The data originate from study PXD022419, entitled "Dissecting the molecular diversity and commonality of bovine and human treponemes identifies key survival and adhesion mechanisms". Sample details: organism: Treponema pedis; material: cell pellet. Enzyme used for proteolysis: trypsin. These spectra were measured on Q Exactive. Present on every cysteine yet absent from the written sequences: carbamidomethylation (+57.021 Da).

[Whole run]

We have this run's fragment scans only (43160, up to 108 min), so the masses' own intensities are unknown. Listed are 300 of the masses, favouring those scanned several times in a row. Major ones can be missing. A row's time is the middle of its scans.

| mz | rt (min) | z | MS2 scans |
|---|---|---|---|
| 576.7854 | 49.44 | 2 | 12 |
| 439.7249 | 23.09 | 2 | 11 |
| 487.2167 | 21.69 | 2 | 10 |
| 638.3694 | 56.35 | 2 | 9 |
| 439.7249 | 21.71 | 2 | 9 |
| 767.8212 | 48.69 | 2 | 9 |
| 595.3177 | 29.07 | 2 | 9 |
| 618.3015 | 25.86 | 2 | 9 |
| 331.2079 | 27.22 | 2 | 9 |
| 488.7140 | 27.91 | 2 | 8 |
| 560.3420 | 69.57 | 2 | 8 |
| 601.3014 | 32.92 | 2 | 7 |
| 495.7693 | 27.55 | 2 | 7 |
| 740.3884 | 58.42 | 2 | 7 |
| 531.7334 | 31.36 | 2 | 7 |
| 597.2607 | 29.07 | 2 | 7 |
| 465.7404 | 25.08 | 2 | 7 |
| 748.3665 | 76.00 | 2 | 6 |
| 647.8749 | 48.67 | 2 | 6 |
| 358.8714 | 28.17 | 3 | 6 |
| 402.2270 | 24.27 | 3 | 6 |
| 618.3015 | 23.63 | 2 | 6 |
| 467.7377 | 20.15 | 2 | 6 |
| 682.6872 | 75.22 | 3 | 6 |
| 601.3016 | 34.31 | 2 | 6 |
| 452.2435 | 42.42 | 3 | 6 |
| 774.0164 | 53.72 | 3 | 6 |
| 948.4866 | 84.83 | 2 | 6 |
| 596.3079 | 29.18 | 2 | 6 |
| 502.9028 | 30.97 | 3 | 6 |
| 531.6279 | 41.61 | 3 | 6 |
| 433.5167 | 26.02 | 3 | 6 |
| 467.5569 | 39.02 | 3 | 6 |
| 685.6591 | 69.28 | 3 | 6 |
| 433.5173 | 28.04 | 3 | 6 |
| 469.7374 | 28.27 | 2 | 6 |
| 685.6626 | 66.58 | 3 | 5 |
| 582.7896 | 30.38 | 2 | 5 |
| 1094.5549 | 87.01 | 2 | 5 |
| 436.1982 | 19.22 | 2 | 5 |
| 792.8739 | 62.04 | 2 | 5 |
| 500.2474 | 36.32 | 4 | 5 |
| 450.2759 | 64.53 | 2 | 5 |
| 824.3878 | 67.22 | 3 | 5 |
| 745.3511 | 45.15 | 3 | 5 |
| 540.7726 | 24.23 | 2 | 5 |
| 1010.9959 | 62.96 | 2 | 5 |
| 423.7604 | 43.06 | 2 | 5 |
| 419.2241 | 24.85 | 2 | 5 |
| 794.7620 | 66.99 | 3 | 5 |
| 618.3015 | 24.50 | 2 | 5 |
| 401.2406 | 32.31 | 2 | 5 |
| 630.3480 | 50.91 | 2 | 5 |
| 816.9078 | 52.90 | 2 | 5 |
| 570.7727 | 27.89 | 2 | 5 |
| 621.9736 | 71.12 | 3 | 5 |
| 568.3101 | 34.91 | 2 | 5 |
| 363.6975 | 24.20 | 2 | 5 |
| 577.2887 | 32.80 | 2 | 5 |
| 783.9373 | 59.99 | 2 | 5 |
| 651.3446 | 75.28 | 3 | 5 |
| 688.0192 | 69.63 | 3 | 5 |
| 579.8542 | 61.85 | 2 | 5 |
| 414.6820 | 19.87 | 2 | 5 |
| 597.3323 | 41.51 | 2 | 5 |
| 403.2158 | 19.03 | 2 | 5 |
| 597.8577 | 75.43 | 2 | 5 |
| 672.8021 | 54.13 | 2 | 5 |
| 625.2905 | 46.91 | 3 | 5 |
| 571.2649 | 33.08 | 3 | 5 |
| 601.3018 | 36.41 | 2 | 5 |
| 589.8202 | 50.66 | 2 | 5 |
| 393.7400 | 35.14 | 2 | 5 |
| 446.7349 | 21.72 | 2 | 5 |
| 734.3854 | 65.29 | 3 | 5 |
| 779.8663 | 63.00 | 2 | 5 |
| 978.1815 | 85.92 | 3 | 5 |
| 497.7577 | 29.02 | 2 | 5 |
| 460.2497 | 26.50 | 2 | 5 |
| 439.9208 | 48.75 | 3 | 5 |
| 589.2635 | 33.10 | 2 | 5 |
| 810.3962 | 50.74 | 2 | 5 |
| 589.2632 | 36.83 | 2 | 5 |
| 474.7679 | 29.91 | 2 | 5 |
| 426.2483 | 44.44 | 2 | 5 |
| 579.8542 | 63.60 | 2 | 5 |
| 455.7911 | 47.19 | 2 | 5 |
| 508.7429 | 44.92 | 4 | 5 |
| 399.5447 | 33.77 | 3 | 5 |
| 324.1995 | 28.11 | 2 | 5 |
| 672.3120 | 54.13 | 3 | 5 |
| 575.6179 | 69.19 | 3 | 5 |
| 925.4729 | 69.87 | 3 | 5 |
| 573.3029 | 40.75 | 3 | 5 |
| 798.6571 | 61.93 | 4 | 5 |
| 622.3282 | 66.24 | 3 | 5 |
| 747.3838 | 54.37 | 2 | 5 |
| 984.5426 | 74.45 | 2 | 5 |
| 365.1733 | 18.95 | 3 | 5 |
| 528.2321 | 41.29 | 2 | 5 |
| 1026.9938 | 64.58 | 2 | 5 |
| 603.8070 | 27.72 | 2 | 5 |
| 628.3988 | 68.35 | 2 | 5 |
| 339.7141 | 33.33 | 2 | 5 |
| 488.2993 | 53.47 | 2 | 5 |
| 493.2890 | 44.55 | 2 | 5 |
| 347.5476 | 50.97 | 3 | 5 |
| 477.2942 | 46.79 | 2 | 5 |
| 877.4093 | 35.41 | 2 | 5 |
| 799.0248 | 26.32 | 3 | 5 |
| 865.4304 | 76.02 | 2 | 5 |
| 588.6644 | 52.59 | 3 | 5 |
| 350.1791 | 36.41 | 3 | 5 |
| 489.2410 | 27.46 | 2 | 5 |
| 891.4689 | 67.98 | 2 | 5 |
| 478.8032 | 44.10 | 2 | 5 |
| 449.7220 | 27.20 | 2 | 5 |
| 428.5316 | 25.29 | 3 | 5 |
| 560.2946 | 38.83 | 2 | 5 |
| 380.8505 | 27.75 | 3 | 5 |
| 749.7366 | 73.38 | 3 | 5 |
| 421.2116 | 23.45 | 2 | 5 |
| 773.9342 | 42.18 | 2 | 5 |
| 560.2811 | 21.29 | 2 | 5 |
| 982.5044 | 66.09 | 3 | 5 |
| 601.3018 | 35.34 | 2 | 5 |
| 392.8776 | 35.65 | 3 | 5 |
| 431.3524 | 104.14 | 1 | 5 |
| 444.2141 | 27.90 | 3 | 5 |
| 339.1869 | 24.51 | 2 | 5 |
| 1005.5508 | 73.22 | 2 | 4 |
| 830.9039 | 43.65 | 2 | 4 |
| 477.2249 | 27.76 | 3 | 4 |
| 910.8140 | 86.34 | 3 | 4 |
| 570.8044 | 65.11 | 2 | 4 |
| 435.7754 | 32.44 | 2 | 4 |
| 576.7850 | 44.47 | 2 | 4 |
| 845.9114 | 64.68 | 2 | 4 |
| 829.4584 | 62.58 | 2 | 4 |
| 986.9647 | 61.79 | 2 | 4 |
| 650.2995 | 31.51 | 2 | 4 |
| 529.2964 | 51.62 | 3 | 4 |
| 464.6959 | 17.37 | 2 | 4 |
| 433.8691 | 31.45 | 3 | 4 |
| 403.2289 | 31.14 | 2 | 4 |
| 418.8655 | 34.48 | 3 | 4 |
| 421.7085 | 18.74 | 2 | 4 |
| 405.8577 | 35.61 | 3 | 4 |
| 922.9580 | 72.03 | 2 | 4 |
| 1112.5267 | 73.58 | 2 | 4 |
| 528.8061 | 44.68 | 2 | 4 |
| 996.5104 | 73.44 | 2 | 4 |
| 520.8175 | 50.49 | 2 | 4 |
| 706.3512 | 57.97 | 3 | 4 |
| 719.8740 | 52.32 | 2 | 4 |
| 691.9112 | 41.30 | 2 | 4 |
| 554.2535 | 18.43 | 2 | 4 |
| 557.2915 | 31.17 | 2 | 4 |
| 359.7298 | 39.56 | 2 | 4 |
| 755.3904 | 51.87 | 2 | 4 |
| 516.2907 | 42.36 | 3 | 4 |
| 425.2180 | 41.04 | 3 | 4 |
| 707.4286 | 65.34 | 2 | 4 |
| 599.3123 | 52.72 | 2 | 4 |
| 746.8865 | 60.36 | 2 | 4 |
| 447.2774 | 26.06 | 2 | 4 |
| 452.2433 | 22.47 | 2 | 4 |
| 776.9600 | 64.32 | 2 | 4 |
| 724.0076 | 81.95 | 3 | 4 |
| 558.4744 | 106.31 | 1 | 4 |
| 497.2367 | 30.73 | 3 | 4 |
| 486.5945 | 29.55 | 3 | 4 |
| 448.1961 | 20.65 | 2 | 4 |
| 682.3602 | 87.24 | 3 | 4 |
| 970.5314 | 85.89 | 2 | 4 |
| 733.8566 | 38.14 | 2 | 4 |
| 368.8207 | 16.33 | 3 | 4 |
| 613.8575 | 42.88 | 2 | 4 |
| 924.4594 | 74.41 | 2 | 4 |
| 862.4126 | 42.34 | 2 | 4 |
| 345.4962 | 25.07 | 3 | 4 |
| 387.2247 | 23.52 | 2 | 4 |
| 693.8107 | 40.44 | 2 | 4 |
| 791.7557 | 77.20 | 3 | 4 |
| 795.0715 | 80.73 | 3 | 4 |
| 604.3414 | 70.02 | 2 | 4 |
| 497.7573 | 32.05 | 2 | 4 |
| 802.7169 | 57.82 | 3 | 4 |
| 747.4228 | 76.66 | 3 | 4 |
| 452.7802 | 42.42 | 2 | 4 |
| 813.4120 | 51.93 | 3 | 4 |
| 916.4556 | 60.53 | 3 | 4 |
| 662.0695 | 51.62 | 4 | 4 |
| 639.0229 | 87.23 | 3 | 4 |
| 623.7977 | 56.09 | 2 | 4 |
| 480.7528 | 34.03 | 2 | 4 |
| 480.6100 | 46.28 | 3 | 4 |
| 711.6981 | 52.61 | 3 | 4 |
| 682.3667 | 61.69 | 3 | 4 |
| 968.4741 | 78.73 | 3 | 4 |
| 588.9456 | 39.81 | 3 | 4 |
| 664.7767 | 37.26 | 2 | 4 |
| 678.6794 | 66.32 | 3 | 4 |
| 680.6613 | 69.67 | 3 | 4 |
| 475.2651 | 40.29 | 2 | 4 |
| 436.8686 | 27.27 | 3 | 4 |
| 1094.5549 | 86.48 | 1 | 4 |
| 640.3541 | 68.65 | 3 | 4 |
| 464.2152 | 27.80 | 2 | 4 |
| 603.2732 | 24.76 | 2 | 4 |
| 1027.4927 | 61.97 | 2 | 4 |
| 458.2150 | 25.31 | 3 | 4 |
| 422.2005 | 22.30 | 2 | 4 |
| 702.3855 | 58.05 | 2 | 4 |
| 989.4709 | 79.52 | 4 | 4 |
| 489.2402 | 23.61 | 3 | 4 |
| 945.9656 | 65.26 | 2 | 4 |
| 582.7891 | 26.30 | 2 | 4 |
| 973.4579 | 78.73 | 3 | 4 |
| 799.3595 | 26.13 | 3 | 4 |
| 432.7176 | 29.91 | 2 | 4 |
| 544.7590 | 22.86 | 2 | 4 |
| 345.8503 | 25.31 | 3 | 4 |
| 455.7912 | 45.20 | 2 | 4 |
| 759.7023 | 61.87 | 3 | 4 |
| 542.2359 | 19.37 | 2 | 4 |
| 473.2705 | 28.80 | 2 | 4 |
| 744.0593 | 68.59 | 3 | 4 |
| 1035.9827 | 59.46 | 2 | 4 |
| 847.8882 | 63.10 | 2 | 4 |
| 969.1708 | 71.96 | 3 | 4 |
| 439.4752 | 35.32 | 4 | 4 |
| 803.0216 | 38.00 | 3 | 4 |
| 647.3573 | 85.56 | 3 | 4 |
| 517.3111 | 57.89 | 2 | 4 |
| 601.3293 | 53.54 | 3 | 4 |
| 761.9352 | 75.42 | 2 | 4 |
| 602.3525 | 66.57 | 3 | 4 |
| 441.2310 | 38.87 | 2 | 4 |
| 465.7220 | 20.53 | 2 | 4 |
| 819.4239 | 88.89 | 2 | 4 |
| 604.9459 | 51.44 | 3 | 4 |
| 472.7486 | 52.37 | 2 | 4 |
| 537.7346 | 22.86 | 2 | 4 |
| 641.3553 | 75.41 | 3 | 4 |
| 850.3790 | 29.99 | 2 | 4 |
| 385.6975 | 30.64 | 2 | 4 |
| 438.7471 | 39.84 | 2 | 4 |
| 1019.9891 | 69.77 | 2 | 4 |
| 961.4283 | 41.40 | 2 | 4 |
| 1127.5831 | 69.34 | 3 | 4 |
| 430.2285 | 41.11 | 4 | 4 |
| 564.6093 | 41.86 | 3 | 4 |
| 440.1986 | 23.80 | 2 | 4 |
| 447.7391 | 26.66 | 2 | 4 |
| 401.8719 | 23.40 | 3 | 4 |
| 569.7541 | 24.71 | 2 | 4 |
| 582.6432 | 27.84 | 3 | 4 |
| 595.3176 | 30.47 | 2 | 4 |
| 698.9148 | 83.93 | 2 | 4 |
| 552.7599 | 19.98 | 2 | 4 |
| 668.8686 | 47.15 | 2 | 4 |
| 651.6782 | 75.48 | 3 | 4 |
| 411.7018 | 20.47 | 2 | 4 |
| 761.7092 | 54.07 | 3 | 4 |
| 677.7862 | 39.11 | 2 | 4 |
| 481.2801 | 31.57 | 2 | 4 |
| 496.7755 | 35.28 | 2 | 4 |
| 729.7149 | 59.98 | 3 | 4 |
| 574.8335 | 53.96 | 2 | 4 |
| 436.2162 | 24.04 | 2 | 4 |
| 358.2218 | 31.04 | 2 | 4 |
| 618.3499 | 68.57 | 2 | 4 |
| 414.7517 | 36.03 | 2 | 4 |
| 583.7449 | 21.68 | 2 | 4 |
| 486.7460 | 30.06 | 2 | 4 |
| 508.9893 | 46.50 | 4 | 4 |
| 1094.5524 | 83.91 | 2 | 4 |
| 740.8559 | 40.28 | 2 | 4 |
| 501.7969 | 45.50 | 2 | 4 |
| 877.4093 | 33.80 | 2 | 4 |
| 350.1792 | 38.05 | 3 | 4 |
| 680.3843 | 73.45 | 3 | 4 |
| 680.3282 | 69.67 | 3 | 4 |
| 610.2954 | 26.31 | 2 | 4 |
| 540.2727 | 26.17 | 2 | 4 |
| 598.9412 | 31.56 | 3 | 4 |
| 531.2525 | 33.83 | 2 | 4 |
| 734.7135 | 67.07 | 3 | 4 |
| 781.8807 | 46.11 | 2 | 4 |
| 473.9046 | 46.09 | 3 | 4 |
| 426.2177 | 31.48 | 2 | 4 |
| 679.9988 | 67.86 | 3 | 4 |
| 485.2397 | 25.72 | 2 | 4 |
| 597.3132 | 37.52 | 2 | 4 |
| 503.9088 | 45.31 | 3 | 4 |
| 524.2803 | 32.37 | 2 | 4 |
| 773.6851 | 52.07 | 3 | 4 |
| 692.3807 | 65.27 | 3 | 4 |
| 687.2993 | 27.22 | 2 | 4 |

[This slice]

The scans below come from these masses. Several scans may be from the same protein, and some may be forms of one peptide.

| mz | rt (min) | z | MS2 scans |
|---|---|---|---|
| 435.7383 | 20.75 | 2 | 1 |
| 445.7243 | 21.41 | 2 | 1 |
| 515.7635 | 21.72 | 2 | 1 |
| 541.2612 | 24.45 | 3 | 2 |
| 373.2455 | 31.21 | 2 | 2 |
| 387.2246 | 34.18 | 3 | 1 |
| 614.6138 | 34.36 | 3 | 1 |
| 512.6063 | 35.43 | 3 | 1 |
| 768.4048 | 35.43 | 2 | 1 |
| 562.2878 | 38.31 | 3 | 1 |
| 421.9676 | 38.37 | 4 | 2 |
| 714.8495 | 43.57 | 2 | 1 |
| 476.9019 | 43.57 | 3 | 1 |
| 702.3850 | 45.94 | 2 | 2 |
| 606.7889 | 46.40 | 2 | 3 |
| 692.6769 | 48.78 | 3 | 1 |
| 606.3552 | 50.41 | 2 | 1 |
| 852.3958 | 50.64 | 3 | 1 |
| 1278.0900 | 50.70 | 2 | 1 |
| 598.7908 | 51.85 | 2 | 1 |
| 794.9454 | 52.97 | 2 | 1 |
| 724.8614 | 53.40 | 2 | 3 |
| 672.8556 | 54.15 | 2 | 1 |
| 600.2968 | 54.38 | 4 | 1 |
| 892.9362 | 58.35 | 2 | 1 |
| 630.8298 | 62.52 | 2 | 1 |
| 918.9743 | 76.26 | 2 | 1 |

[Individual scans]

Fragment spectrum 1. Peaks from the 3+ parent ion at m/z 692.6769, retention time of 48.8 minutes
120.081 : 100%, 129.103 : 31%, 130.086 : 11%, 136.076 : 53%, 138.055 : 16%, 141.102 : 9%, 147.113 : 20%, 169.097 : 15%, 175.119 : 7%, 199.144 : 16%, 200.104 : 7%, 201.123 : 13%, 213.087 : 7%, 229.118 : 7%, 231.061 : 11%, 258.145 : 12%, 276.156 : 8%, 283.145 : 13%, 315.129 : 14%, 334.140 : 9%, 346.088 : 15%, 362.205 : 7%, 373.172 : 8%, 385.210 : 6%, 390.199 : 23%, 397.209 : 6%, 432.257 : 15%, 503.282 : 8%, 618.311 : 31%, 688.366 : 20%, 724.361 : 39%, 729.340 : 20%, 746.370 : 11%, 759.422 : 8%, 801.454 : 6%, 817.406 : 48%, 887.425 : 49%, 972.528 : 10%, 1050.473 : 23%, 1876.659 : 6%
Peaks accounted for:
| m/z | ion |
|---|---|
| 136.076 | immonium Y |
| 817.406 | y7 |
| 129.103 | y1-18 |
| 618.311 | y5 |
| 390.199 | y3 |
| 729.340 | y6-17 |
| 688.366 | b6 |
| 147.113 | y1 |
| 346.088 | int. DDD |
| 315.129 | int. AQD |
| 258.145 | y2-18 |
| 130.086 | y1-17 |
| 746.370 | y6 |
| 373.172 | y3-17 |
| 503.282 | y4 |
| 276.156 | y2 |
| 801.454 | b7 |
| 397.209 | int. DLPA |
Top candidate: YKDLPAIDDDLAQDINEK (confident, 99%)
Protein: Trigger factor (tig, S5ZTX2, Treponema pedis)
Further peaks fit a co-eluting peptide: ADFYYYEGLSR, 2+, precursor 692.32. Ions: y1 175.119, b3 334.140, y4 432.257, y6 724.361, y7 887.425

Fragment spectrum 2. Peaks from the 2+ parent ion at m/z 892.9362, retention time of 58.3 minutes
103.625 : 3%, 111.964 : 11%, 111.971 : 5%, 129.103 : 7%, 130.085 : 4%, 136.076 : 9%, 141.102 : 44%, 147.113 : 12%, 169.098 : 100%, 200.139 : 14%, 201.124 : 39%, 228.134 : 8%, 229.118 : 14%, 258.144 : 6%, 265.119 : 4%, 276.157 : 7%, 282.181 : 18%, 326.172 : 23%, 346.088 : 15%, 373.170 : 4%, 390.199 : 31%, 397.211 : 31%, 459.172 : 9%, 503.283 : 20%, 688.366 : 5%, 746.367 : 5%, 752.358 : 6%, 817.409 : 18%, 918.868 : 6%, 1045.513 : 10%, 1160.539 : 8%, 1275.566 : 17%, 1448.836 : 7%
Against scan 1, this peptide measures about 291.15 Da lighter. Recurring here: that scan's y1, y2, y3, y4, y6 and y7. Moved by the same mass: that scan's b6 to 397.211 (b4 here).
Peaks accounted for:
| m/z | ion |
|---|---|
| 169.098 | int. PA |
| 141.102 | int. PA-28 |
| 201.124 | a2 |
| 390.199 | y3 |
| 397.211 | b4 |
| 326.172 | b3 |
| 503.283 | y4 |
| 282.181 | int. LPA |
| 817.409 | y7 |
| 1275.566 | y11 |
| 346.088 | int. DDD |
| 200.139 | int. IN-28 |
| 229.118 | b2 |
| 147.113 | y1 |
| 1045.513 | y9 |
| 459.172 | int. IDDD |
| 1160.539 | y10 |
| 228.134 | int. IN |
| 129.103 | y1-18 |
| 276.157 | y2 |
| 258.144 | y2-18 |
| 746.367 | y6 |
| 130.085 | y1-17 |
| 373.170 | y3-17 |
Top candidate: DLPAIDDDLAQDINEK (confident, 99%)
Protein: Trigger factor (tig, S5ZTX2, Treponema pedis)

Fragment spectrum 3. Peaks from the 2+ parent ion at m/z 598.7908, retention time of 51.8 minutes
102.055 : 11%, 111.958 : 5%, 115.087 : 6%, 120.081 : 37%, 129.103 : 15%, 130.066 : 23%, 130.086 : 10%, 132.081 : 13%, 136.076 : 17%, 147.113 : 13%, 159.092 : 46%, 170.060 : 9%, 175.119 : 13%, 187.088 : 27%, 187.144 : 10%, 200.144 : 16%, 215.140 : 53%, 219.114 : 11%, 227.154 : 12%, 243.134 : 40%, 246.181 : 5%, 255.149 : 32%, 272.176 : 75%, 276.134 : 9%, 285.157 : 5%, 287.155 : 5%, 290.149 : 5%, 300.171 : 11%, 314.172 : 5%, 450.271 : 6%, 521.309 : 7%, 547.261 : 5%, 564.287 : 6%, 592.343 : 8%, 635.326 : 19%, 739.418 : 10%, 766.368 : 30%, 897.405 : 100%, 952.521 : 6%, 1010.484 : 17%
Peaks accounted for:
| m/z | ion |
|---|---|
| 897.405 | y7 |
| 272.176 | a2 |
| 159.092 | immonium W |
| 120.081 | immonium F |
| 766.368 | y6 |
| 635.326 | y5 |
| 1010.484 | y8 |
| 175.119 | y1 |
| 300.171 | b2 |
| 276.134 | int. QF |
| 564.287 | y4 |
| 547.261 | y4-17 |
Top candidate: WIMMANQFR (confident, 99%)
Protein: Trigger factor (tig, S5ZTX2, Treponema pedis)
Further peaks fit a co-eluting peptide: IEAAAFAAGFVK, 2+, precursor 597.83. Ions: y1 147.113, b2 243.134, y2 246.181, b3 314.172, y4 450.271, y5 521.309, y6 592.343, y7 739.418, y10 952.521

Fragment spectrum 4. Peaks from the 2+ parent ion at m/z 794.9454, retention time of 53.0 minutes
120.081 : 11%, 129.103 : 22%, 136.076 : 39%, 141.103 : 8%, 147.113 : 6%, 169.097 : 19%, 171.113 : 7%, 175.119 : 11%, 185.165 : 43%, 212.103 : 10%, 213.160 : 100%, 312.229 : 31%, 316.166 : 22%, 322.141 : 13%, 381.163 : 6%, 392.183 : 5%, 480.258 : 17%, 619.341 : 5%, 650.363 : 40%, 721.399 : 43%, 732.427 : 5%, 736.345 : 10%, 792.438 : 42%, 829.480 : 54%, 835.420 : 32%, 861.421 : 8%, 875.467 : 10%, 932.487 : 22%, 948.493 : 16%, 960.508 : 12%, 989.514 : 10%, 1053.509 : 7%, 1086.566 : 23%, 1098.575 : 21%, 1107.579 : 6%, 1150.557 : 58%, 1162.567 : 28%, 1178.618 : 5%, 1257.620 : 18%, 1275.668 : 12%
Peaks accounted for:
| m/z | ion |
|---|---|
| 213.160 | b2 |
| 829.480 | y9 |
| 185.165 | a2 |
| 316.166 | int. PAF |
| 129.103 | y1-18 |
| 960.508 | y10 |
| 1275.668 | y13 |
| 120.081 | immonium F |
| 1107.579 | y11 |
| 147.113 | y1 |
| 732.427 | y8 |
| 1178.618 | y12 |
Top candidate: VLTPAFMPVGTAASVK (confident, 99%)
Protein: Queuine tRNA-ribosyltransferase (tgt, S5ZUR0, Treponema pedis)
Further peaks fit a co-eluting peptide: SEKYDLVIIGGGPGGM(ox)AAGIYAAR, 3+, precursor 794.74. Ions: y1 175.119, y4 480.258, y6 650.363, y7 721.399, b6 736.345, y8 792.438, b7 835.420, y11 1053.509

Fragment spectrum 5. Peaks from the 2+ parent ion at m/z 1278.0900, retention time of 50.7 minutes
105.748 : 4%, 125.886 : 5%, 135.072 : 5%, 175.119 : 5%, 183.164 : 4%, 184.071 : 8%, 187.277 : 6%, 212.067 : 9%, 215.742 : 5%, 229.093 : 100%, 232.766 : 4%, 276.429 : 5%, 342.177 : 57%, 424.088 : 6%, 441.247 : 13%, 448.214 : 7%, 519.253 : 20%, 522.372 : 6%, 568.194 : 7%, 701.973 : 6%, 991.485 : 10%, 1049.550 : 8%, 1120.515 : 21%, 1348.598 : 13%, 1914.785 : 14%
Peaks accounted for:
| m/z | ion |
|---|---|
| 229.093 | b2 |
| 342.177 | b3 |
| 1120.515 | y11 |
| 519.253 | y5 |
| 441.247 | b4 |
| 991.485 | y10 |
| 212.067 | b2-17 |
| 448.214 | y4 |
| 175.119 | y1 |
Top candidate: NNIVTVNYCELDESGNTIAGSER (probable, 90%)
Protein: Trigger factor (tig, S5ZTX2, Treponema pedis)

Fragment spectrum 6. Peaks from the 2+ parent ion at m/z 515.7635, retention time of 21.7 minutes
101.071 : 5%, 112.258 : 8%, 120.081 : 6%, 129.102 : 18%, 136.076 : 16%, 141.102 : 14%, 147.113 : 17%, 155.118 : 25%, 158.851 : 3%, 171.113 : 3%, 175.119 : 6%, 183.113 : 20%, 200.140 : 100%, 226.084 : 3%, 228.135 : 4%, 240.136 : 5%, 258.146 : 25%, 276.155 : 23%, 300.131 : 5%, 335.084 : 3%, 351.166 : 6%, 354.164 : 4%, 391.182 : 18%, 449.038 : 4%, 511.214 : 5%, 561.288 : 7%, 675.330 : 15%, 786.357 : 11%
Peaks accounted for:
| m/z | ion |
|---|---|
| 200.140 | a2 |
| 258.146 | y2-18 |
| 276.155 | y2 |
| 391.182 | y3 |
| 129.102 | y1-18 |
| 147.113 | y1 |
| 675.330 | y6 |
| 786.357 | y7-17 |
| 561.288 | y5 |
| 101.071 | immonium Q |
| 300.131 | int. QNG |
| 228.135 | b2 |
| 171.113 | int. GI |
Top candidate: NIQNGIDEK (probable, 95%)
Protein: Trigger factor (tig, S5ZTX2, Treponema pedis)

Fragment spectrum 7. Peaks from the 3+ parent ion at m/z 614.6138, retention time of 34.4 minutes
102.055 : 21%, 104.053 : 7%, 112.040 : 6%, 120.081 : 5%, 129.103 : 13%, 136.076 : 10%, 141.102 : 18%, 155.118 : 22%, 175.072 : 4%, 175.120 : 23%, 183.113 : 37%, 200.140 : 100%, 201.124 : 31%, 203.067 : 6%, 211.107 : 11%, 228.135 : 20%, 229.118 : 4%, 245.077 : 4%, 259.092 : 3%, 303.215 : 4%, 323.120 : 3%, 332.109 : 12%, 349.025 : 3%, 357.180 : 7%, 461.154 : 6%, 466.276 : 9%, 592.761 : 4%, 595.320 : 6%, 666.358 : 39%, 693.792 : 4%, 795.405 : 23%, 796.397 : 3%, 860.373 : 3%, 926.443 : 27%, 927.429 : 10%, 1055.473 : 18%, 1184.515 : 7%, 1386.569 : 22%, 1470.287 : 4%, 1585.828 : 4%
Peaks accounted for:
| m/z | ion |
|---|---|
| 200.140 | a2 |
| 666.358 | y5 |
| 201.124 | int. EV-28 |
| 926.443 | y7 |
| 175.120 | y1 |
| 795.405 | y6 |
| 1386.569 | y11 |
| 102.055 | immonium E |
| 228.135 | b2 |
| 1055.473 | y8 |
| 332.109 | int. SDE |
| 211.107 | b2-17 |
| 136.076 | immonium Y |
| 466.276 | y3 |
| 104.053 | immonium M |
| 357.180 | b3 |
| 1184.515 | y9 |
| 595.320 | y4 |
| 203.067 | int. SD |
| 461.154 | int. SDEE |
| 175.072 | int. SD-28 |
| 303.215 | y2 |
| 245.077 | int. DE |
| 592.761 | y9^2 |
| 693.792 | y11^2 |
| 229.118 | int. EV |
| 259.092 | int. EE |
Top candidate: NIEVSDEEMEAEYKR (confident, 99%)
Protein: Trigger factor (tig, S5ZTX2, Treponema pedis)

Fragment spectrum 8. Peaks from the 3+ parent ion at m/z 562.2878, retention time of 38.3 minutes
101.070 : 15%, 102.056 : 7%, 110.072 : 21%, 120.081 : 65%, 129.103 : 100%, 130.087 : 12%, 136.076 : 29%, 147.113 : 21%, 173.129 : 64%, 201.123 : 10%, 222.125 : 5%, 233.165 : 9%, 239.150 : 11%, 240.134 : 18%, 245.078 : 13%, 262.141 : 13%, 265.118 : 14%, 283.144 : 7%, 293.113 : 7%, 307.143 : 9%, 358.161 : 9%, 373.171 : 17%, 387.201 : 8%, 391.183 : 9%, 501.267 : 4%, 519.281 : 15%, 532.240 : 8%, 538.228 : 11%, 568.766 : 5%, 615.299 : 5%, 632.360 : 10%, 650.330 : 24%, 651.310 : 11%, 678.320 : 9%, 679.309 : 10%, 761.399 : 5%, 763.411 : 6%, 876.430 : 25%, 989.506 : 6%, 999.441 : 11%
Peaks accounted for:
| m/z | ion |
|---|---|
| 129.103 | y1-18 |
| 120.081 | immonium F |
| 136.076 | immonium Y |
| 876.430 | y7 |
| 650.330 | y10^2 |
| 147.113 | y1 |
| 240.134 | b2-17 |
| 373.171 | y3-18 |
| 101.070 | a1 |
| 519.281 | y4 |
| 265.118 | int. EY-28 |
| 245.078 | int. DE |
| 262.141 | y2 |
| 130.087 | y1-17 |
| 239.150 | b2-18 |
| 679.309 | b5-17 |
| 632.360 | y5 |
| 358.161 | int. IDE |
| 391.183 | y3 |
| 678.320 | b5-18 |
| 532.240 | b4-17 |
| 102.056 | immonium E |
| 293.113 | int. EY |
| 989.506 | y8 |
| 761.399 | y6 |
| 501.267 | y4-18 |
Top candidate: QKEYFIDELKEDK (confident, 99%)
Protein: Trigger factor (tig, S5ZTX2, Treponema pedis)

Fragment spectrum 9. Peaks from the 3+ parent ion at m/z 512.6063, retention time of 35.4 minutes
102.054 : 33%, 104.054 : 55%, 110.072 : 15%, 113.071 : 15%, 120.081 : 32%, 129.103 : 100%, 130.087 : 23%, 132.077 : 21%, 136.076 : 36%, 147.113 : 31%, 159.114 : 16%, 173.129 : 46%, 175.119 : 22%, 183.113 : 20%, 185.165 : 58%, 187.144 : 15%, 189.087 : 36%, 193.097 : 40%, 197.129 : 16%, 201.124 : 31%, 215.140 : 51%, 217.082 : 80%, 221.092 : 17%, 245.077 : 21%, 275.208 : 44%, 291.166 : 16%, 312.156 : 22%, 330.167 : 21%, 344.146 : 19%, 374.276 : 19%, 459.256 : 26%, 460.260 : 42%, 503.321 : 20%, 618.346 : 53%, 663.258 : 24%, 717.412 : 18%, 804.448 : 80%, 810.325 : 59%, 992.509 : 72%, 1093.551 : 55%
Peaks accounted for:
| m/z | ion |
|---|---|
| 129.103 | y1-18 |
| 217.082 | int. SE |
| 804.448 | y7 |
| 992.509 | y9 |
| 1093.551 | y10 |
| 104.054 | immonium M |
| 618.346 | y5 |
| 215.140 | int. LT |
| 173.129 | a2 |
| 275.208 | y2 |
| 189.087 | int. SE-28 |
| 102.054 | immonium E |
| 147.113 | y1 |
| 201.124 | b2 |
| 130.087 | y1-17 |
| 312.156 | b3-18 |
| 245.077 | int. DE |
| 330.167 | b3 |
| 183.113 | b2-18 |
| 503.321 | y4 |
| 374.276 | y3 |
| 344.146 | int. VDE |
| 717.412 | y6 |
| 197.129 | int. LT-18 |
| 187.144 | int. LT-28 |
Top candidate: LSELTGMSVDEVKK (confident, 99%)
Protein: Trigger factor (tig, S5ZTX2, Treponema pedis)

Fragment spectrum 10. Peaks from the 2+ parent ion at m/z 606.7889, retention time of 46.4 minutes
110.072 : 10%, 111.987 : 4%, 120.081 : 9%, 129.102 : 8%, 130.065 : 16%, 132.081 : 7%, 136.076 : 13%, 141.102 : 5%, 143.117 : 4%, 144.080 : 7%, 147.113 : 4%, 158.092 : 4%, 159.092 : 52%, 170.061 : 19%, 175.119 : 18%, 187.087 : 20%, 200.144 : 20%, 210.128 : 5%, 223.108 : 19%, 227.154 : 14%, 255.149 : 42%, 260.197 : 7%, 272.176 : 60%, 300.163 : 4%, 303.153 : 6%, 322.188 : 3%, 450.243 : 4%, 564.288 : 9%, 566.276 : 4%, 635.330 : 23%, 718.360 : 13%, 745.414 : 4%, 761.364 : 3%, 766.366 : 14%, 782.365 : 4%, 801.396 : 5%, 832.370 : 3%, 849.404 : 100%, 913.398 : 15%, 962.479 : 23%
Against scan 3, this peptide measures about 16.00 Da heavier. Shared peaks include scan 3's y1, y4, y5 and y6. Moved by the same mass: scan 3's y7 to 913.398.
Peaks accounted for:
| m/z | ion |
|---|---|
| 849.404 | y7-64 |
| 272.176 | a2 |
| 159.092 | immonium W |
| 635.330 | y5 |
| 175.119 | y1 |
| 913.398 | y7 |
| 766.366 | y6 |
| 564.288 | y4 |
| 120.081 | immonium F |
| 450.243 | y3 |
| 158.092 | y1-17 |
| 322.188 | y2 |
Top candidate: WIM(ox)MANQFR (likely, 80%); or WIMM(ox)ANQFR (unlikely, 15%)
Protein: Trigger factor (tig, S5ZTX2, Treponema pedis)

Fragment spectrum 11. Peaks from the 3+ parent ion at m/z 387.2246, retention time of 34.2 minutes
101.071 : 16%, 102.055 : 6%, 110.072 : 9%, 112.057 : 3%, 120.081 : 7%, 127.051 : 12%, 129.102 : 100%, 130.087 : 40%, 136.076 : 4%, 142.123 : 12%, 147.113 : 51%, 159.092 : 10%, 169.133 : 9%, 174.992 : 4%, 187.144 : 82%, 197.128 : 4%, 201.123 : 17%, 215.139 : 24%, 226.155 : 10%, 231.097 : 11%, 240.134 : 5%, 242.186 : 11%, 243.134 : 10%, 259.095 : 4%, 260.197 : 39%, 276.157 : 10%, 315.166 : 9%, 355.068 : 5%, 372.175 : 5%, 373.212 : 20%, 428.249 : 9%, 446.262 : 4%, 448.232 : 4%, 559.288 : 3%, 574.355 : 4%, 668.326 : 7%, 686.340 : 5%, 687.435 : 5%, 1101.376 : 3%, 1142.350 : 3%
Peaks accounted for:
| m/z | ion |
|---|---|
| 129.102 | y1-18 |
| 187.144 | a2 |
| 147.113 | y1 |
| 130.087 | y1-17 |
| 260.197 | y2 |
| 215.139 | b2 |
| 242.186 | y2-18 |
| 231.097 | int. EE-28 |
| 243.134 | int. LE |
| 428.249 | y4-18 |
| 315.166 | int. KAD |
| 102.055 | immonium E |
| 687.435 | y6 |
| 372.175 | int. LEE |
| 259.095 | int. EE |
| 574.355 | y5 |
| 197.128 | b2-18 |
| 446.262 | y4 |
Top candidate: TLEELKADIK (confident, 99%)
Protein: Trigger factor (tig, S5ZTX2, Treponema pedis)

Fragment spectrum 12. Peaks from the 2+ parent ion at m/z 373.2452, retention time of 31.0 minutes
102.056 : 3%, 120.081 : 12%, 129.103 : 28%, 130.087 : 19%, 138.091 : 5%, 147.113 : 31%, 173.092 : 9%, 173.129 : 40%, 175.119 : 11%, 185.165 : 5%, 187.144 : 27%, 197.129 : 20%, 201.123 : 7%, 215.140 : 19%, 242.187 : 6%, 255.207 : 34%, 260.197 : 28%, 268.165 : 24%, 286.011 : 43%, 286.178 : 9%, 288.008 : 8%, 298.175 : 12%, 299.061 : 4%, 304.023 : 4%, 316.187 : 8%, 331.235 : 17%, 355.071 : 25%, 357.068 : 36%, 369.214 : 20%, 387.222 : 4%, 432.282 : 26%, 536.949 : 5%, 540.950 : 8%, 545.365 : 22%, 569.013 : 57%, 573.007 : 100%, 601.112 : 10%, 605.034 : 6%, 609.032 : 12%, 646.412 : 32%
Peaks accounted for:
| m/z | ion |
|---|---|
| 173.129 | a2 |
| 646.412 | y6 |
| 147.113 | y1 |
| 260.197 | y2 |
| 129.103 | y1-18 |
| 432.282 | y4 |
| 268.165 | int. LTA-18 |
| 545.365 | y5 |
| 130.087 | y1-17 |
| 331.235 | y3 |
| 298.175 | int. TLT-18 |
| 286.178 | int. LTA |
| 316.187 | int. TLT |
| 201.123 | b2 |
| 242.187 | y2-18 |
| 387.222 | int. TLTA |
Top candidate: VTLTALK (probable, 95%)
Protein: Trigger factor (tig, S5ZTX2, Treponema pedis)

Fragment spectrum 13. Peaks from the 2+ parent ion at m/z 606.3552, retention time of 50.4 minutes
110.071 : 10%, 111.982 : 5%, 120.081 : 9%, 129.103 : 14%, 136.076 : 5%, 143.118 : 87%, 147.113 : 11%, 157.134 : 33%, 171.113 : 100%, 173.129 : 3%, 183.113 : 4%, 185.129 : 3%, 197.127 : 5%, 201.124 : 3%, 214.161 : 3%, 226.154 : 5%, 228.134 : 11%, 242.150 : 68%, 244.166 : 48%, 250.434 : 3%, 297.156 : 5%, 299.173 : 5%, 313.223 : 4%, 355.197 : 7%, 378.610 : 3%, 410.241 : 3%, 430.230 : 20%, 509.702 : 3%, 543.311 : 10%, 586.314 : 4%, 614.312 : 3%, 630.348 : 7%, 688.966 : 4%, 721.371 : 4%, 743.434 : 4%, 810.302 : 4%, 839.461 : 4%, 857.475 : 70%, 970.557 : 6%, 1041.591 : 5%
Peaks accounted for:
| m/z | ion |
|---|---|
| 171.113 | b2 |
| 143.118 | a2 |
| 857.475 | y9 |
| 242.150 | b3 |
| 244.166 | y2 |
| 157.134 | int. IA-28 |
| 430.230 | y4 |
| 129.103 | y1-18 |
| 147.113 | y1 |
| 228.134 | int. IGG |
| 543.311 | y5 |
| 630.348 | y6 |
| 355.197 | y3-18 |
| 970.557 | y10 |
| 226.154 | y2-18 |
| 299.173 | int. AIGG |
| 1041.591 | y11 |
| 743.434 | y7 |
| 183.113 | int. LS-18 |
| 839.461 | y9-18 |
| 185.129 | int. IA |
| 201.124 | int. LS |
| 173.129 | int. LS-28 |
Top candidate: GIAIGGLSIGEPK (confident, 99%)
Protein: Queuine tRNA-ribosyltransferase (tgt, S5ZUR0, Treponema pedis)

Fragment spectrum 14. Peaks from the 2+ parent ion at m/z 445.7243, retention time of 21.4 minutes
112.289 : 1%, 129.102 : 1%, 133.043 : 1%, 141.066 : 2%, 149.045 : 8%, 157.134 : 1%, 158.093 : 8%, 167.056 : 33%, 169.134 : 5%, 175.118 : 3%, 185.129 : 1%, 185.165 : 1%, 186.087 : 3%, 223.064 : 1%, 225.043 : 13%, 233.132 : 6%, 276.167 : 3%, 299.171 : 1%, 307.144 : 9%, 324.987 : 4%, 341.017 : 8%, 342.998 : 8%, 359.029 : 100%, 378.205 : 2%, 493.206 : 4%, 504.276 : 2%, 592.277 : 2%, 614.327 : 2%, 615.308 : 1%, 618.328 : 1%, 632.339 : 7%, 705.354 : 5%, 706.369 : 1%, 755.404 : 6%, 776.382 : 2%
Peaks accounted for:
| m/z | ion |
|---|---|
| 307.144 | y2 |
| 158.093 | a2 |
| 705.354 | y6 |
| 493.206 | y4 |
| 186.087 | b2 |
| 592.277 | y5 |
| 299.171 | b3 |
| 133.043 | immonium C(cam) |
| 129.102 | y1-18 |
Top candidate: NALVADCK (probable, 90%)
Protein: Trigger factor (tig, S5ZTX2, Treponema pedis)

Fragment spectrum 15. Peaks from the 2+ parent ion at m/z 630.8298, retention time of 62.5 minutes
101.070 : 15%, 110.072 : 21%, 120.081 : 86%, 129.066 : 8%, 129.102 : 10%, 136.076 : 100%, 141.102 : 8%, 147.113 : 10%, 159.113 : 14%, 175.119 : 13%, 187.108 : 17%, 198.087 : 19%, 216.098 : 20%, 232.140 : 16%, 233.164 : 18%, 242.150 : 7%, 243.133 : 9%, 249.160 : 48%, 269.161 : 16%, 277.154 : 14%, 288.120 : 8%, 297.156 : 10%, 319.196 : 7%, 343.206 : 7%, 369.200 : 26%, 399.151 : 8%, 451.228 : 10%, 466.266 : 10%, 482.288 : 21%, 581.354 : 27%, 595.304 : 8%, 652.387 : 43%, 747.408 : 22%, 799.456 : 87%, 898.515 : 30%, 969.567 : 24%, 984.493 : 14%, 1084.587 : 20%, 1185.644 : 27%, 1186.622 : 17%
Peaks accounted for:
| m/z | ion |
|---|---|
| 136.076 | immonium Y |
| 120.081 | immonium F |
| 249.160 | a2 |
| 984.493 | y8 |
| 277.154 | b2 |
| 466.266 | y4 |
| 129.102 | y1-18 |
| 147.113 | y1 |
| 595.304 | y5 |
| 319.196 | y3 |
Top candidate: YLEFLEFTAK (confident, 99%)
Protein: Queuine tRNA-ribosyltransferase (tgt, S5ZUR0, Treponema pedis)
Further peaks fit a co-eluting peptide: AGSVFLQTDAVFAVLHGR, 3+, precursor 630.01. Ions: b2 129.066, y1 175.119, b3 216.098, y2 232.140, y3 369.200, y5 581.354, y6 652.387, y7 799.456, y9 969.567, y10 1084.587

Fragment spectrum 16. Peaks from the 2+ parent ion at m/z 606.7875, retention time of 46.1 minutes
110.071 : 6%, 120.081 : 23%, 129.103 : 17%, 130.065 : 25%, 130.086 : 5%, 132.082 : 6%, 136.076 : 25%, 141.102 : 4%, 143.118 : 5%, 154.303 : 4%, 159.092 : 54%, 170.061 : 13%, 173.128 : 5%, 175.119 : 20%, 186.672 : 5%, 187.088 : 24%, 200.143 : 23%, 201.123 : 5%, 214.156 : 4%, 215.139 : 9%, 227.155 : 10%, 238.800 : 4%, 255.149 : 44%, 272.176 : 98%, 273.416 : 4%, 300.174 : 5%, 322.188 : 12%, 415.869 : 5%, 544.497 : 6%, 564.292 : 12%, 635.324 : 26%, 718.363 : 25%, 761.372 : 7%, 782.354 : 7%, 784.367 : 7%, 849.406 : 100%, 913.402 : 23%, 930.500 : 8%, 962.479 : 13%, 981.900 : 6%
Against scan 3, this peptide measures about 15.99 Da heavier. Recurring here: scan 3's b2, y1, y4 and y5. Moved by the same mass: scan 3's y6 to 782.354, y7 to 913.402.
Peaks accounted for:
| m/z | ion |
|---|---|
| 849.406 | y7-64 |
| 272.176 | a2 |
| 159.092 | immonium W |
| 635.324 | y5 |
| 718.363 | y6-64 |
| 120.081 | immonium F |
| 913.402 | y7 |
| 175.119 | y1 |
| 322.188 | y2 |
| 564.292 | y4 |
| 782.354 | y6 |
| 300.174 | b2 |
Top candidate: WIMM(ox)ANQFR (probable, 90%); or WIM(ox)MANQFR (unlikely, 10%)
Protein: Trigger factor (tig, S5ZTX2, Treponema pedis)

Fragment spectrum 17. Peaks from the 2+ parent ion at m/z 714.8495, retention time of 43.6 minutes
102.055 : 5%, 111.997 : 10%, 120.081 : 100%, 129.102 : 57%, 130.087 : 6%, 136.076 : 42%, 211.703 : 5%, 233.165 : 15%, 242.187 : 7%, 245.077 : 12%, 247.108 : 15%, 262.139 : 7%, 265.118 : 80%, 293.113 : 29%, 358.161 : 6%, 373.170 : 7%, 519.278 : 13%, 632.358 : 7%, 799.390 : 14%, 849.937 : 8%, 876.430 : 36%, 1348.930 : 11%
Compared with scan 8, the neutral mass is about 256.16 Da lighter. Recurring here: that scan's y2, y4, y5 and y7.
Peaks accounted for:
| m/z | ion |
|---|---|
| 120.081 | immonium F |
| 265.118 | a2 |
| 129.102 | y1-18 |
| 136.076 | immonium Y |
| 876.430 | y7 |
| 293.113 | b2 |
| 519.278 | y4 |
| 245.077 | int. DE |
| 262.139 | y2 |
| 373.170 | y3-18 |
| 242.187 | int. LK |
| 632.358 | y5 |
| 358.161 | int. IDE |
| 130.087 | y1-17 |
| 102.055 | a1 |
Top candidate: EYFIDELKEDK (confident, 99%)
Protein: Trigger factor (tig, S5ZTX2, Treponema pedis)

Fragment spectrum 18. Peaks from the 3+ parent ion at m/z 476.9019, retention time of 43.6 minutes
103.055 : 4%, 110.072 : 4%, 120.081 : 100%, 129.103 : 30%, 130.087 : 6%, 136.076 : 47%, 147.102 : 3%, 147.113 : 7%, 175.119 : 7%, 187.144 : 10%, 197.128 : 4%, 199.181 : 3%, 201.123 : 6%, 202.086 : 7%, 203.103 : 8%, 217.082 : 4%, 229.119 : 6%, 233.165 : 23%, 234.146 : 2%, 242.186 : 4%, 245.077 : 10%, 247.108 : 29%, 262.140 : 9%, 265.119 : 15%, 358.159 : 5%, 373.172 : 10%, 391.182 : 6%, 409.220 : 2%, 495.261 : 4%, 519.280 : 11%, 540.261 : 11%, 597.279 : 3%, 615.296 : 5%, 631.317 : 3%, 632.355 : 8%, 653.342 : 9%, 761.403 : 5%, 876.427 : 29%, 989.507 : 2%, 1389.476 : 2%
The same neutral mass as scan 17, in a different charge state and at about the same time. Recurring here: scan 17's y2, y4, y5 and y7.
Peaks accounted for:
| m/z | ion |
|---|---|
| 120.081 | immonium F |
| 136.076 | immonium Y |
| 129.103 | y1-18 |
| 876.427 | y7 |
| 265.119 | a2 |
| 519.280 | y4 |
| 245.077 | int. DE |
| 373.172 | y3-18 |
| 262.140 | y2 |
| 632.355 | y5 |
| 147.113 | y1 |
| 391.182 | y3 |
| 130.087 | y1-17 |
| 201.123 | int. ID-28 |
| 229.119 | int. ID |
| 358.159 | int. IDE |
| 761.403 | y6 |
| 217.082 | int. DE-28 |
| 242.186 | int. LK |
| 495.261 | y8^2 |
| 989.507 | y8 |
Top candidate: EYFIDELKEDK (confident, 99%)
Protein: Trigger factor (tig, S5ZTX2, Treponema pedis)

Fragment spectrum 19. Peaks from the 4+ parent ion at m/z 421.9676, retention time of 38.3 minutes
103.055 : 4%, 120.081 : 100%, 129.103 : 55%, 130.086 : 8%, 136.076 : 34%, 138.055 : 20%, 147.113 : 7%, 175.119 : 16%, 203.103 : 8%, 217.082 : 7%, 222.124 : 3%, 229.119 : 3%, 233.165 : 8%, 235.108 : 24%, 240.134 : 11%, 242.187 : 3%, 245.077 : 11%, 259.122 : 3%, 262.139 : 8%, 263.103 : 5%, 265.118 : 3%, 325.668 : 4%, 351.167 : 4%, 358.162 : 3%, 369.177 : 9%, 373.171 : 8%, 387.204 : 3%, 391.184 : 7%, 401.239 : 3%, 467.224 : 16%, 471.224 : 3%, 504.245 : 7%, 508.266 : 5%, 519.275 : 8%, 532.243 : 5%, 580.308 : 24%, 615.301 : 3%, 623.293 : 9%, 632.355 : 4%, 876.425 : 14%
Same neutral mass as scan 8, in a different charge state and at about the same time. Recurring here: that scan's y1, y2, y3, y4, y5 and y7.
Peaks accounted for:
| m/z | ion |
|---|---|
| 120.081 | immonium F |
| 129.103 | y1-18 |
| 136.076 | immonium Y |
| 876.425 | y7 |
| 245.077 | int. DE |
| 240.134 | b2-17 |
| 369.177 | b3-17 |
| 262.139 | y2 |
| 130.086 | y1-17 |
| 373.171 | y3-18 |
| 519.275 | y4 |
| 147.113 | y1 |
| 217.082 | int. DE-28 |
| 391.184 | y3 |
| 532.243 | b4-17 |
| 632.355 | y5 |
| 325.668 | y10^4 |
| 242.187 | int. LK |
| 229.119 | int. ID |
| 358.162 | int. IDE |
Top candidate: QKEYFIDELKEDK (confident, 99%)
Protein: Trigger factor (tig, S5ZTX2, Treponema pedis)

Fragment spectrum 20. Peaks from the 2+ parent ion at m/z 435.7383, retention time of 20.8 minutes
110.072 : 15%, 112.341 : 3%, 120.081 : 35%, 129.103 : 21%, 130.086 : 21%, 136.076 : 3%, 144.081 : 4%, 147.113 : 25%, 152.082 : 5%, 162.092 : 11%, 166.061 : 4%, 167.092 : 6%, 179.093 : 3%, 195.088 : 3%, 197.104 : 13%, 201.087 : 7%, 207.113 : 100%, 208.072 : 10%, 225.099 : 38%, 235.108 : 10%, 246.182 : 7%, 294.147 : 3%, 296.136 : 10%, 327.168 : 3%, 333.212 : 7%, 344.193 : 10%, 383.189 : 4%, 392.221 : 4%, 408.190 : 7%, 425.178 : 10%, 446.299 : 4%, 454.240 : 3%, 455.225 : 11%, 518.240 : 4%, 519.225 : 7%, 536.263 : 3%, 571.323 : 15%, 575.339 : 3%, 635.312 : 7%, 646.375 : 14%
Peaks accounted for:
| m/z | ion |
|---|---|
| 225.099 | b2 |
| 147.113 | y1 |
| 129.103 | y1-18 |
| 130.086 | y1-17 |
| 110.072 | immonium H |
| 646.375 | y6 |
| 197.104 | a2 |
| 425.178 | b4 |
| 296.136 | b3 |
| 246.182 | y2 |
| 333.212 | y3 |
| 392.221 | y7^2 |
| 446.299 | y4 |
| 575.339 | y5 |
Top candidate: SHAELSVK (confident, 99%)
Protein: Trigger factor (tig, S5ZTX2, Treponema pedis)

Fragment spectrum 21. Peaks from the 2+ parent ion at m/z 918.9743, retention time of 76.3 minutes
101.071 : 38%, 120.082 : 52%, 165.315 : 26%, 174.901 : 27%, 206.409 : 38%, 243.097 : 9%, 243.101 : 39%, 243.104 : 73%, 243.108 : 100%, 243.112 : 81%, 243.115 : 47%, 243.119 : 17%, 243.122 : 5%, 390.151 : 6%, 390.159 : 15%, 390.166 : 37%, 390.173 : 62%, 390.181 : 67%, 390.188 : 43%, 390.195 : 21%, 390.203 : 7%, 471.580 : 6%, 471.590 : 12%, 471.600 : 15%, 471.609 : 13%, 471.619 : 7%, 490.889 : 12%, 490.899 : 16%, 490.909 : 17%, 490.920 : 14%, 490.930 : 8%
Peaks accounted for: no ion series assigned
Top candidate: none found

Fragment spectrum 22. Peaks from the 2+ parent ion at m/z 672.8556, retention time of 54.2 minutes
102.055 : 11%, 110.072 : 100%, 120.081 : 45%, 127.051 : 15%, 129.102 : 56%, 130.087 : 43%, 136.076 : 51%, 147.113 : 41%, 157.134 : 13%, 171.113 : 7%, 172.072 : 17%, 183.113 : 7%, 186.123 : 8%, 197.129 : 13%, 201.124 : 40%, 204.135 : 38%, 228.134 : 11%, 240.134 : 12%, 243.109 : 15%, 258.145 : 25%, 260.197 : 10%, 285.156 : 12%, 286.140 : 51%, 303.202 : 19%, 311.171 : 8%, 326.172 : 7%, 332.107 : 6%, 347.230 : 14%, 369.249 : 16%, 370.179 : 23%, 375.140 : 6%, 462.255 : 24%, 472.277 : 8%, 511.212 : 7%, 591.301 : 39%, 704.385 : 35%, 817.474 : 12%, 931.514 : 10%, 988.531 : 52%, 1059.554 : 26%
Peaks accounted for:
| m/z | ion |
|---|---|
| 129.102 | y1-18 |
| 988.531 | y9 |
| 286.140 | b3 |
| 130.087 | y1-17 |
| 147.113 | y1 |
| 201.124 | int. SL |
| 591.301 | y5 |
| 704.385 | y6 |
| 258.145 | a3 |
| 462.255 | y4 |
| 172.072 | int. GN |
| 243.109 | int. AGN |
| 347.230 | y3 |
| 285.156 | int. GNL |
| 817.474 | y7 |
| 102.055 | immonium E |
| 228.134 | int. NL |
| 260.197 | y2 |
| 931.514 | y8 |
| 511.212 | b6-17 |
| 183.113 | int. SL-18 |
| 332.107 | int. EDS |
Top candidate: GDLAGNLIEDSLK (confident, 99%)
Protein: Trigger factor (tig, S5ZTX2, Treponema pedis)

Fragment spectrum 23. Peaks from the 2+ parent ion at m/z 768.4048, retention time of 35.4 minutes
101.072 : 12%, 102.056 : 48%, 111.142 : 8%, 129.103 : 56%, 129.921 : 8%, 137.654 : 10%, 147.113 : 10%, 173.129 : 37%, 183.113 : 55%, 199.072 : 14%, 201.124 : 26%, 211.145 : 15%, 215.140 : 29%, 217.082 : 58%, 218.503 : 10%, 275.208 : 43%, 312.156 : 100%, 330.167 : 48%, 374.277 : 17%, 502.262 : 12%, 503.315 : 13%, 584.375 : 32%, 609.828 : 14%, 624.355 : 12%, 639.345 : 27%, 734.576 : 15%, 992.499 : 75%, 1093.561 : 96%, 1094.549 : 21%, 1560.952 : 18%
Same neutral mass as scan 9, at another charge and at about the same time. Recurring here: scan 9's b2, b3, y1, y2, y3, y4 and y10.
Peaks accounted for:
| m/z | ion |
|---|---|
| 312.156 | b3-18 |
| 1093.561 | y10 |
| 217.082 | int. SE |
| 129.103 | y1-18 |
| 183.113 | b2-18 |
| 330.167 | b3 |
| 102.056 | immonium E |
| 275.208 | y2 |
| 173.129 | a2 |
| 215.140 | int. LT |
| 201.124 | b2 |
| 374.277 | y3 |
| 199.072 | int. SE-18 |
| 503.315 | y4 |
| 147.113 | y1 |
Top candidate: LSELTGMSVDEVKK (confident, 99%)
Protein: Trigger factor (tig, S5ZTX2, Treponema pedis)

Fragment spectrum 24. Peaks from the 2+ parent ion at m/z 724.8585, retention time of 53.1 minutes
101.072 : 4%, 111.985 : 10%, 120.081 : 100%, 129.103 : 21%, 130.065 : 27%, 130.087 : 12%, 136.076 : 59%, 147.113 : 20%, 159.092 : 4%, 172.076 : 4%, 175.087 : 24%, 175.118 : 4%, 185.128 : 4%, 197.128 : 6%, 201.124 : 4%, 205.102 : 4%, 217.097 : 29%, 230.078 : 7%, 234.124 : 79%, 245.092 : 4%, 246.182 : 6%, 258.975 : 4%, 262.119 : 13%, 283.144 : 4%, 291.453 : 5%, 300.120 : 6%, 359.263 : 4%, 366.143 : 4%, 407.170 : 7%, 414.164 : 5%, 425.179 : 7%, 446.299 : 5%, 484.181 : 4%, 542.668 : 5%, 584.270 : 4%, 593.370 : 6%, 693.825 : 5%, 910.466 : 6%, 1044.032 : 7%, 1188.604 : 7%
Peaks accounted for:
| m/z | ion |
|---|---|
| 120.081 | immonium F |
| 234.124 | a2 |
| 136.076 | immonium Y |
| 129.103 | y1-18 |
| 147.113 | y1 |
| 262.119 | b2 |
| 130.087 | y1-17 |
| 230.078 | int. ND |
| 425.179 | b3 |
| 407.170 | b3-18 |
| 593.370 | y5 |
| 246.182 | y2 |
| 446.299 | y4 |
| 201.124 | int. SL |
| 359.263 | y3 |
| 245.092 | b2-17 |
Top candidate: NFYNDTTFSLVK (confident, 99%)
Protein: IPT/TIG domain-containing protein (TPE_2593, S5ZX91, Treponema pedis)

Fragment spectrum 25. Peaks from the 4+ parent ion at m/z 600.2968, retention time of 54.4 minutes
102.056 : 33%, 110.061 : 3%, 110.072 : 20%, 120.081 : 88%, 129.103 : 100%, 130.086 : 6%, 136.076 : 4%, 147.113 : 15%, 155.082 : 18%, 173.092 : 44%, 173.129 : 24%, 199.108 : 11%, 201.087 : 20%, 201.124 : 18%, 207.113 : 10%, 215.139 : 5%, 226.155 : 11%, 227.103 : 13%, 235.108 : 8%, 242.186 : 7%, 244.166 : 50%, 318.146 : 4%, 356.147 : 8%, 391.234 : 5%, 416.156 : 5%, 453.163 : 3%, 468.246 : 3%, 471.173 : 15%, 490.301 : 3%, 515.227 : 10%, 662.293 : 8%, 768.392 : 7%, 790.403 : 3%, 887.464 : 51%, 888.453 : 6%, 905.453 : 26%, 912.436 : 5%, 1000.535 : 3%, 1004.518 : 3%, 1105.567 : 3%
Peaks accounted for:
| m/z | ion |
|---|---|
| 129.103 | y1-18 |
| 120.081 | immonium F |
| 244.166 | y2 |
| 173.092 | a2 |
| 102.056 | immonium E |
| 905.453 | y7 |
| 173.129 | int. TV-28 |
| 110.072 | immonium H |
| 201.087 | b2 |
| 201.124 | int. TV |
| 147.113 | y1 |
| 471.173 | int. PEED |
| 227.103 | int. PE |
| 226.155 | y2-18 |
| 199.108 | int. PE-28 |
| 515.227 | int. VHYD |
| 207.113 | int. FS-28 |
| 356.147 | int. PEE |
| 235.108 | int. FS |
| 768.392 | y6 |
| 242.186 | int. LK |
| 130.086 | y1-17 |
| 391.234 | y3 |
| 416.156 | int. HYD |
| 912.436 | b8 |
| 136.076 | immonium Y |
| 1105.567 | y9 |
| 1004.518 | y8 |
| 490.301 | y4 |
Top candidate: AELKPEEDFSFTVHYDVFPK (confident, 99%)
Protein: Trigger factor (tig, S5ZTX2, Treponema pedis)

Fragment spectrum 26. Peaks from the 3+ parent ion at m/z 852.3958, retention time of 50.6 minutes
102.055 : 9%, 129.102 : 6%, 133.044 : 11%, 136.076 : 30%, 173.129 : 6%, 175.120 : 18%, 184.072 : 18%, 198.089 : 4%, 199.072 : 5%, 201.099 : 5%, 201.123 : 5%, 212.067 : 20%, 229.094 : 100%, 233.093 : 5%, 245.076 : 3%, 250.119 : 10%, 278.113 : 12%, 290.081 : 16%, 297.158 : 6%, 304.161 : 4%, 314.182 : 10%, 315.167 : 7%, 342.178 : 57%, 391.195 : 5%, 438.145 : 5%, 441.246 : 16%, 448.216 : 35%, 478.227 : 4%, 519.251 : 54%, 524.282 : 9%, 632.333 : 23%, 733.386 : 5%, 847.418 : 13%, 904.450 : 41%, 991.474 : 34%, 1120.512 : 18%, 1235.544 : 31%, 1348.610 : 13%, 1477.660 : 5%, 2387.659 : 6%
The same neutral mass as scan 5, at another charge and at about the same time. The peaks in common include that scan's b2, b3, b4, y1, y4, y5, y10 and y11.
Peaks accounted for:
| m/z | ion |
|---|---|
| 229.094 | b2 |
| 342.178 | b3 |
| 519.251 | y5 |
| 904.450 | y9 |
| 448.216 | y4 |
| 991.474 | y10 |
| 1235.544 | y12 |
| 136.076 | immonium Y |
| 632.333 | y6 |
| 212.067 | b2-17 |
| 175.120 | y1 |
| 1120.512 | y11 |
| 290.081 | int. CE |
| 441.246 | b4 |
| 847.418 | y8 |
| 1348.610 | y13 |
| 278.113 | int. NY |
| 133.044 | immonium C(cam) |
| 250.119 | int. NY-28 |
| 314.182 | a3 |
| 102.055 | immonium E |
| 524.282 | b5-18 |
| 315.167 | int. TVN |
| 173.129 | int. VT-28 |
| 733.386 | y7 |
| 201.099 | a2 |
| 201.123 | int. VT |
| 438.145 | int. NYC |
| 391.195 | y3 |
| 1477.660 | y14 |
| 478.227 | int. TVNY |
| 304.161 | y2 |
| 245.076 | int. DE |
Top candidate: NNIVTVNYCELDESGNTIAGSER (confident, 99%)
Protein: Trigger factor (tig, S5ZTX2, Treponema pedis)

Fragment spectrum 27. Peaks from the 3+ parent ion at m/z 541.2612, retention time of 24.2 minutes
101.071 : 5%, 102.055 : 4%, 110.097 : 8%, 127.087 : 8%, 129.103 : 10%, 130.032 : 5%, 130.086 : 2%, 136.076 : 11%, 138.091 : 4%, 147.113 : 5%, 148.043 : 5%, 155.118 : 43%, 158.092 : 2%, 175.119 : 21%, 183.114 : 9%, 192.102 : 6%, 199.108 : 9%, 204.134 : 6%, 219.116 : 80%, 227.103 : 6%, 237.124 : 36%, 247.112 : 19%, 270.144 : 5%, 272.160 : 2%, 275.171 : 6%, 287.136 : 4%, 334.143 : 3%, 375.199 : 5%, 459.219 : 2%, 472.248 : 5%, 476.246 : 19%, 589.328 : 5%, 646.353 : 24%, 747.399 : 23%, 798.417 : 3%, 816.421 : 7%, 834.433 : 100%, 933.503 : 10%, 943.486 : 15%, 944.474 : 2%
Peaks accounted for:
| m/z | ion |
|---|---|
| 237.124 | a2 |
| 247.112 | b2-18 |
| 136.076 | immonium Y |
| 129.103 | y1-18 |
| 204.134 | y2 |
| 275.171 | y3 |
| 147.113 | y1 |
| 102.055 | immonium E |
| 138.091 | y3^2 |
| 130.086 | y1-17 |
Top candidate: TYPENEENKELAGK (unlikely, 25%); or something unlisted (likely, 75%)
Protein: Trigger factor (tig, S5ZTX2, Treponema pedis), if the peptide is right
Further peaks fit a co-eluting peptide: M(ox)VSTGITAER, 2+, precursor 540.77. Ions: y1 175.119, b3 334.143, y3 375.199, y4 476.246, y5 589.328, y6 646.353, y7 747.399, y8 834.433, y9 933.503

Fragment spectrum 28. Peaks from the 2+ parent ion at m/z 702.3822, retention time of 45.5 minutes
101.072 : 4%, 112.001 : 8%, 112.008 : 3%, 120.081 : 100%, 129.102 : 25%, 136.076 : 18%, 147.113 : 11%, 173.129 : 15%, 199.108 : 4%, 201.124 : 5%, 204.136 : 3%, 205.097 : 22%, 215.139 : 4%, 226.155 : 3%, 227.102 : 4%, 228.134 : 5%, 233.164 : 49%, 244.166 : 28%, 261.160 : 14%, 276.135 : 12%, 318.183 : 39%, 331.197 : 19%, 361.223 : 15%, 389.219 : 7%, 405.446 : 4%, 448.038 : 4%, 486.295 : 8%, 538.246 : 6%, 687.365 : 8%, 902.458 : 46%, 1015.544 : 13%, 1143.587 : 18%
Peaks accounted for:
| m/z | ion |
|---|---|
| 120.081 | immonium F |
| 233.164 | a2 |
| 902.458 | y8 |
| 318.183 | b3 |
| 244.166 | y2 |
| 129.102 | y1-18 |
| 205.097 | int. FG |
| 331.197 | y3 |
| 173.129 | int. IS-28 |
| 361.223 | a4 |
| 261.160 | b2 |
| 1015.544 | y9 |
| 276.135 | int. FGA |
| 147.113 | y1 |
| 687.365 | y6 |
| 389.219 | b4 |
| 228.134 | int. NL |
| 201.124 | int. IS |
| 101.072 | immonium Q |
| 226.155 | y2-18 |
Top candidate: LFGAISQENLSPK (confident, 99%)
Protein: Amino acid permease (TPE_2675, S5ZR41, Treponema pedis)

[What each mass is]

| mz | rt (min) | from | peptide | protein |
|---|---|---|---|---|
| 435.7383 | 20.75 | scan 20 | SHAELSVK | tig |
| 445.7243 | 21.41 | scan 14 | NALVADCK | tig |
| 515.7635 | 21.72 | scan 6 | NIQNGIDEK | tig |
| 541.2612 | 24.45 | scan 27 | TYPENEENKELAGK (only a guess) | tig, if the peptide is right |
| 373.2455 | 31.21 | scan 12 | VTLTALK | tig |
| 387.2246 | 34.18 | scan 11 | TLEELKADIK | tig |
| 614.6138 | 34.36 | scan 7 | NIEVSDEEMEAEYKR | tig |
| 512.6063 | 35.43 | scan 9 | LSELTGMSVDEVKK | tig |
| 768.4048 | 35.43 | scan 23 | LSELTGMSVDEVKK | tig |
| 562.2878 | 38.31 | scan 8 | QKEYFIDELKEDK | tig |
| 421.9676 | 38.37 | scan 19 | QKEYFIDELKEDK | tig |
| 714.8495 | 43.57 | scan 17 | EYFIDELKEDK | tig |
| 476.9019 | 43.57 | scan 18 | EYFIDELKEDK | tig |
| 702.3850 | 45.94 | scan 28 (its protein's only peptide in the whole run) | LFGAISQENLSPK | Amino acid permease (S5ZR41) (rests on one peptide) |
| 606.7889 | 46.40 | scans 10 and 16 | WIMM(ox)ANQFR (site uncertain) | tig |
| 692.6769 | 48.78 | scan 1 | YKDLPAIDDDLAQDINEK | tig |
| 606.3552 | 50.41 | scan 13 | GIAIGGLSIGEPK | tgt |
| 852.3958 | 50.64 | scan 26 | NNIVTVNYCELDESGNTIAGSER | tig |
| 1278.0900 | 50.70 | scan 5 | NNIVTVNYCELDESGNTIAGSER | tig |
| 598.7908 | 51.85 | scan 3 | WIMMANQFR | tig |
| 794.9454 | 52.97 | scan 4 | VLTPAFMPVGTAASVK | tgt |
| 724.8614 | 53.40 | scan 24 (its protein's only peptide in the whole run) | NFYNDTTFSLVK | IPT/TIG domain-containing protein (S5ZX91) (rests on one peptide) |
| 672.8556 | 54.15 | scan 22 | GDLAGNLIEDSLK | tig |
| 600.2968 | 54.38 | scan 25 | AELKPEEDFSFTVHYDVFPK | tig |
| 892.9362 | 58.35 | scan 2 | DLPAIDDDLAQDINEK | tig |
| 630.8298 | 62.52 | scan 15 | YLEFLEFTAK | tgt |
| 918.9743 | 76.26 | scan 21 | no label | - |

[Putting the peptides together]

- Scans 1, 2, 3, 5, 6, 7, 8, 9, 10, 11, 12, 14, 16, 17, 18, 19, 20, 22, 23, 25 and 26: 15 peptides of Trigger factor (tig, S5ZTX2, Treponema pedis). These scans cover residues 13-20, 66-78, 102-121, 155-162, 170-192, 245-269, 272-281, 283-291, 325-333, 380-408 and 415-427 of its 455 residues. Scan 27 may belong here too.
- Scans 4, 13 and 15: 3 peptides of Queuine tRNA-ribosyltransferase (tgt, S5ZUR0, Treponema pedis). These scans cover residues 31-46, 218-230 and 233-242 of its 376 residues.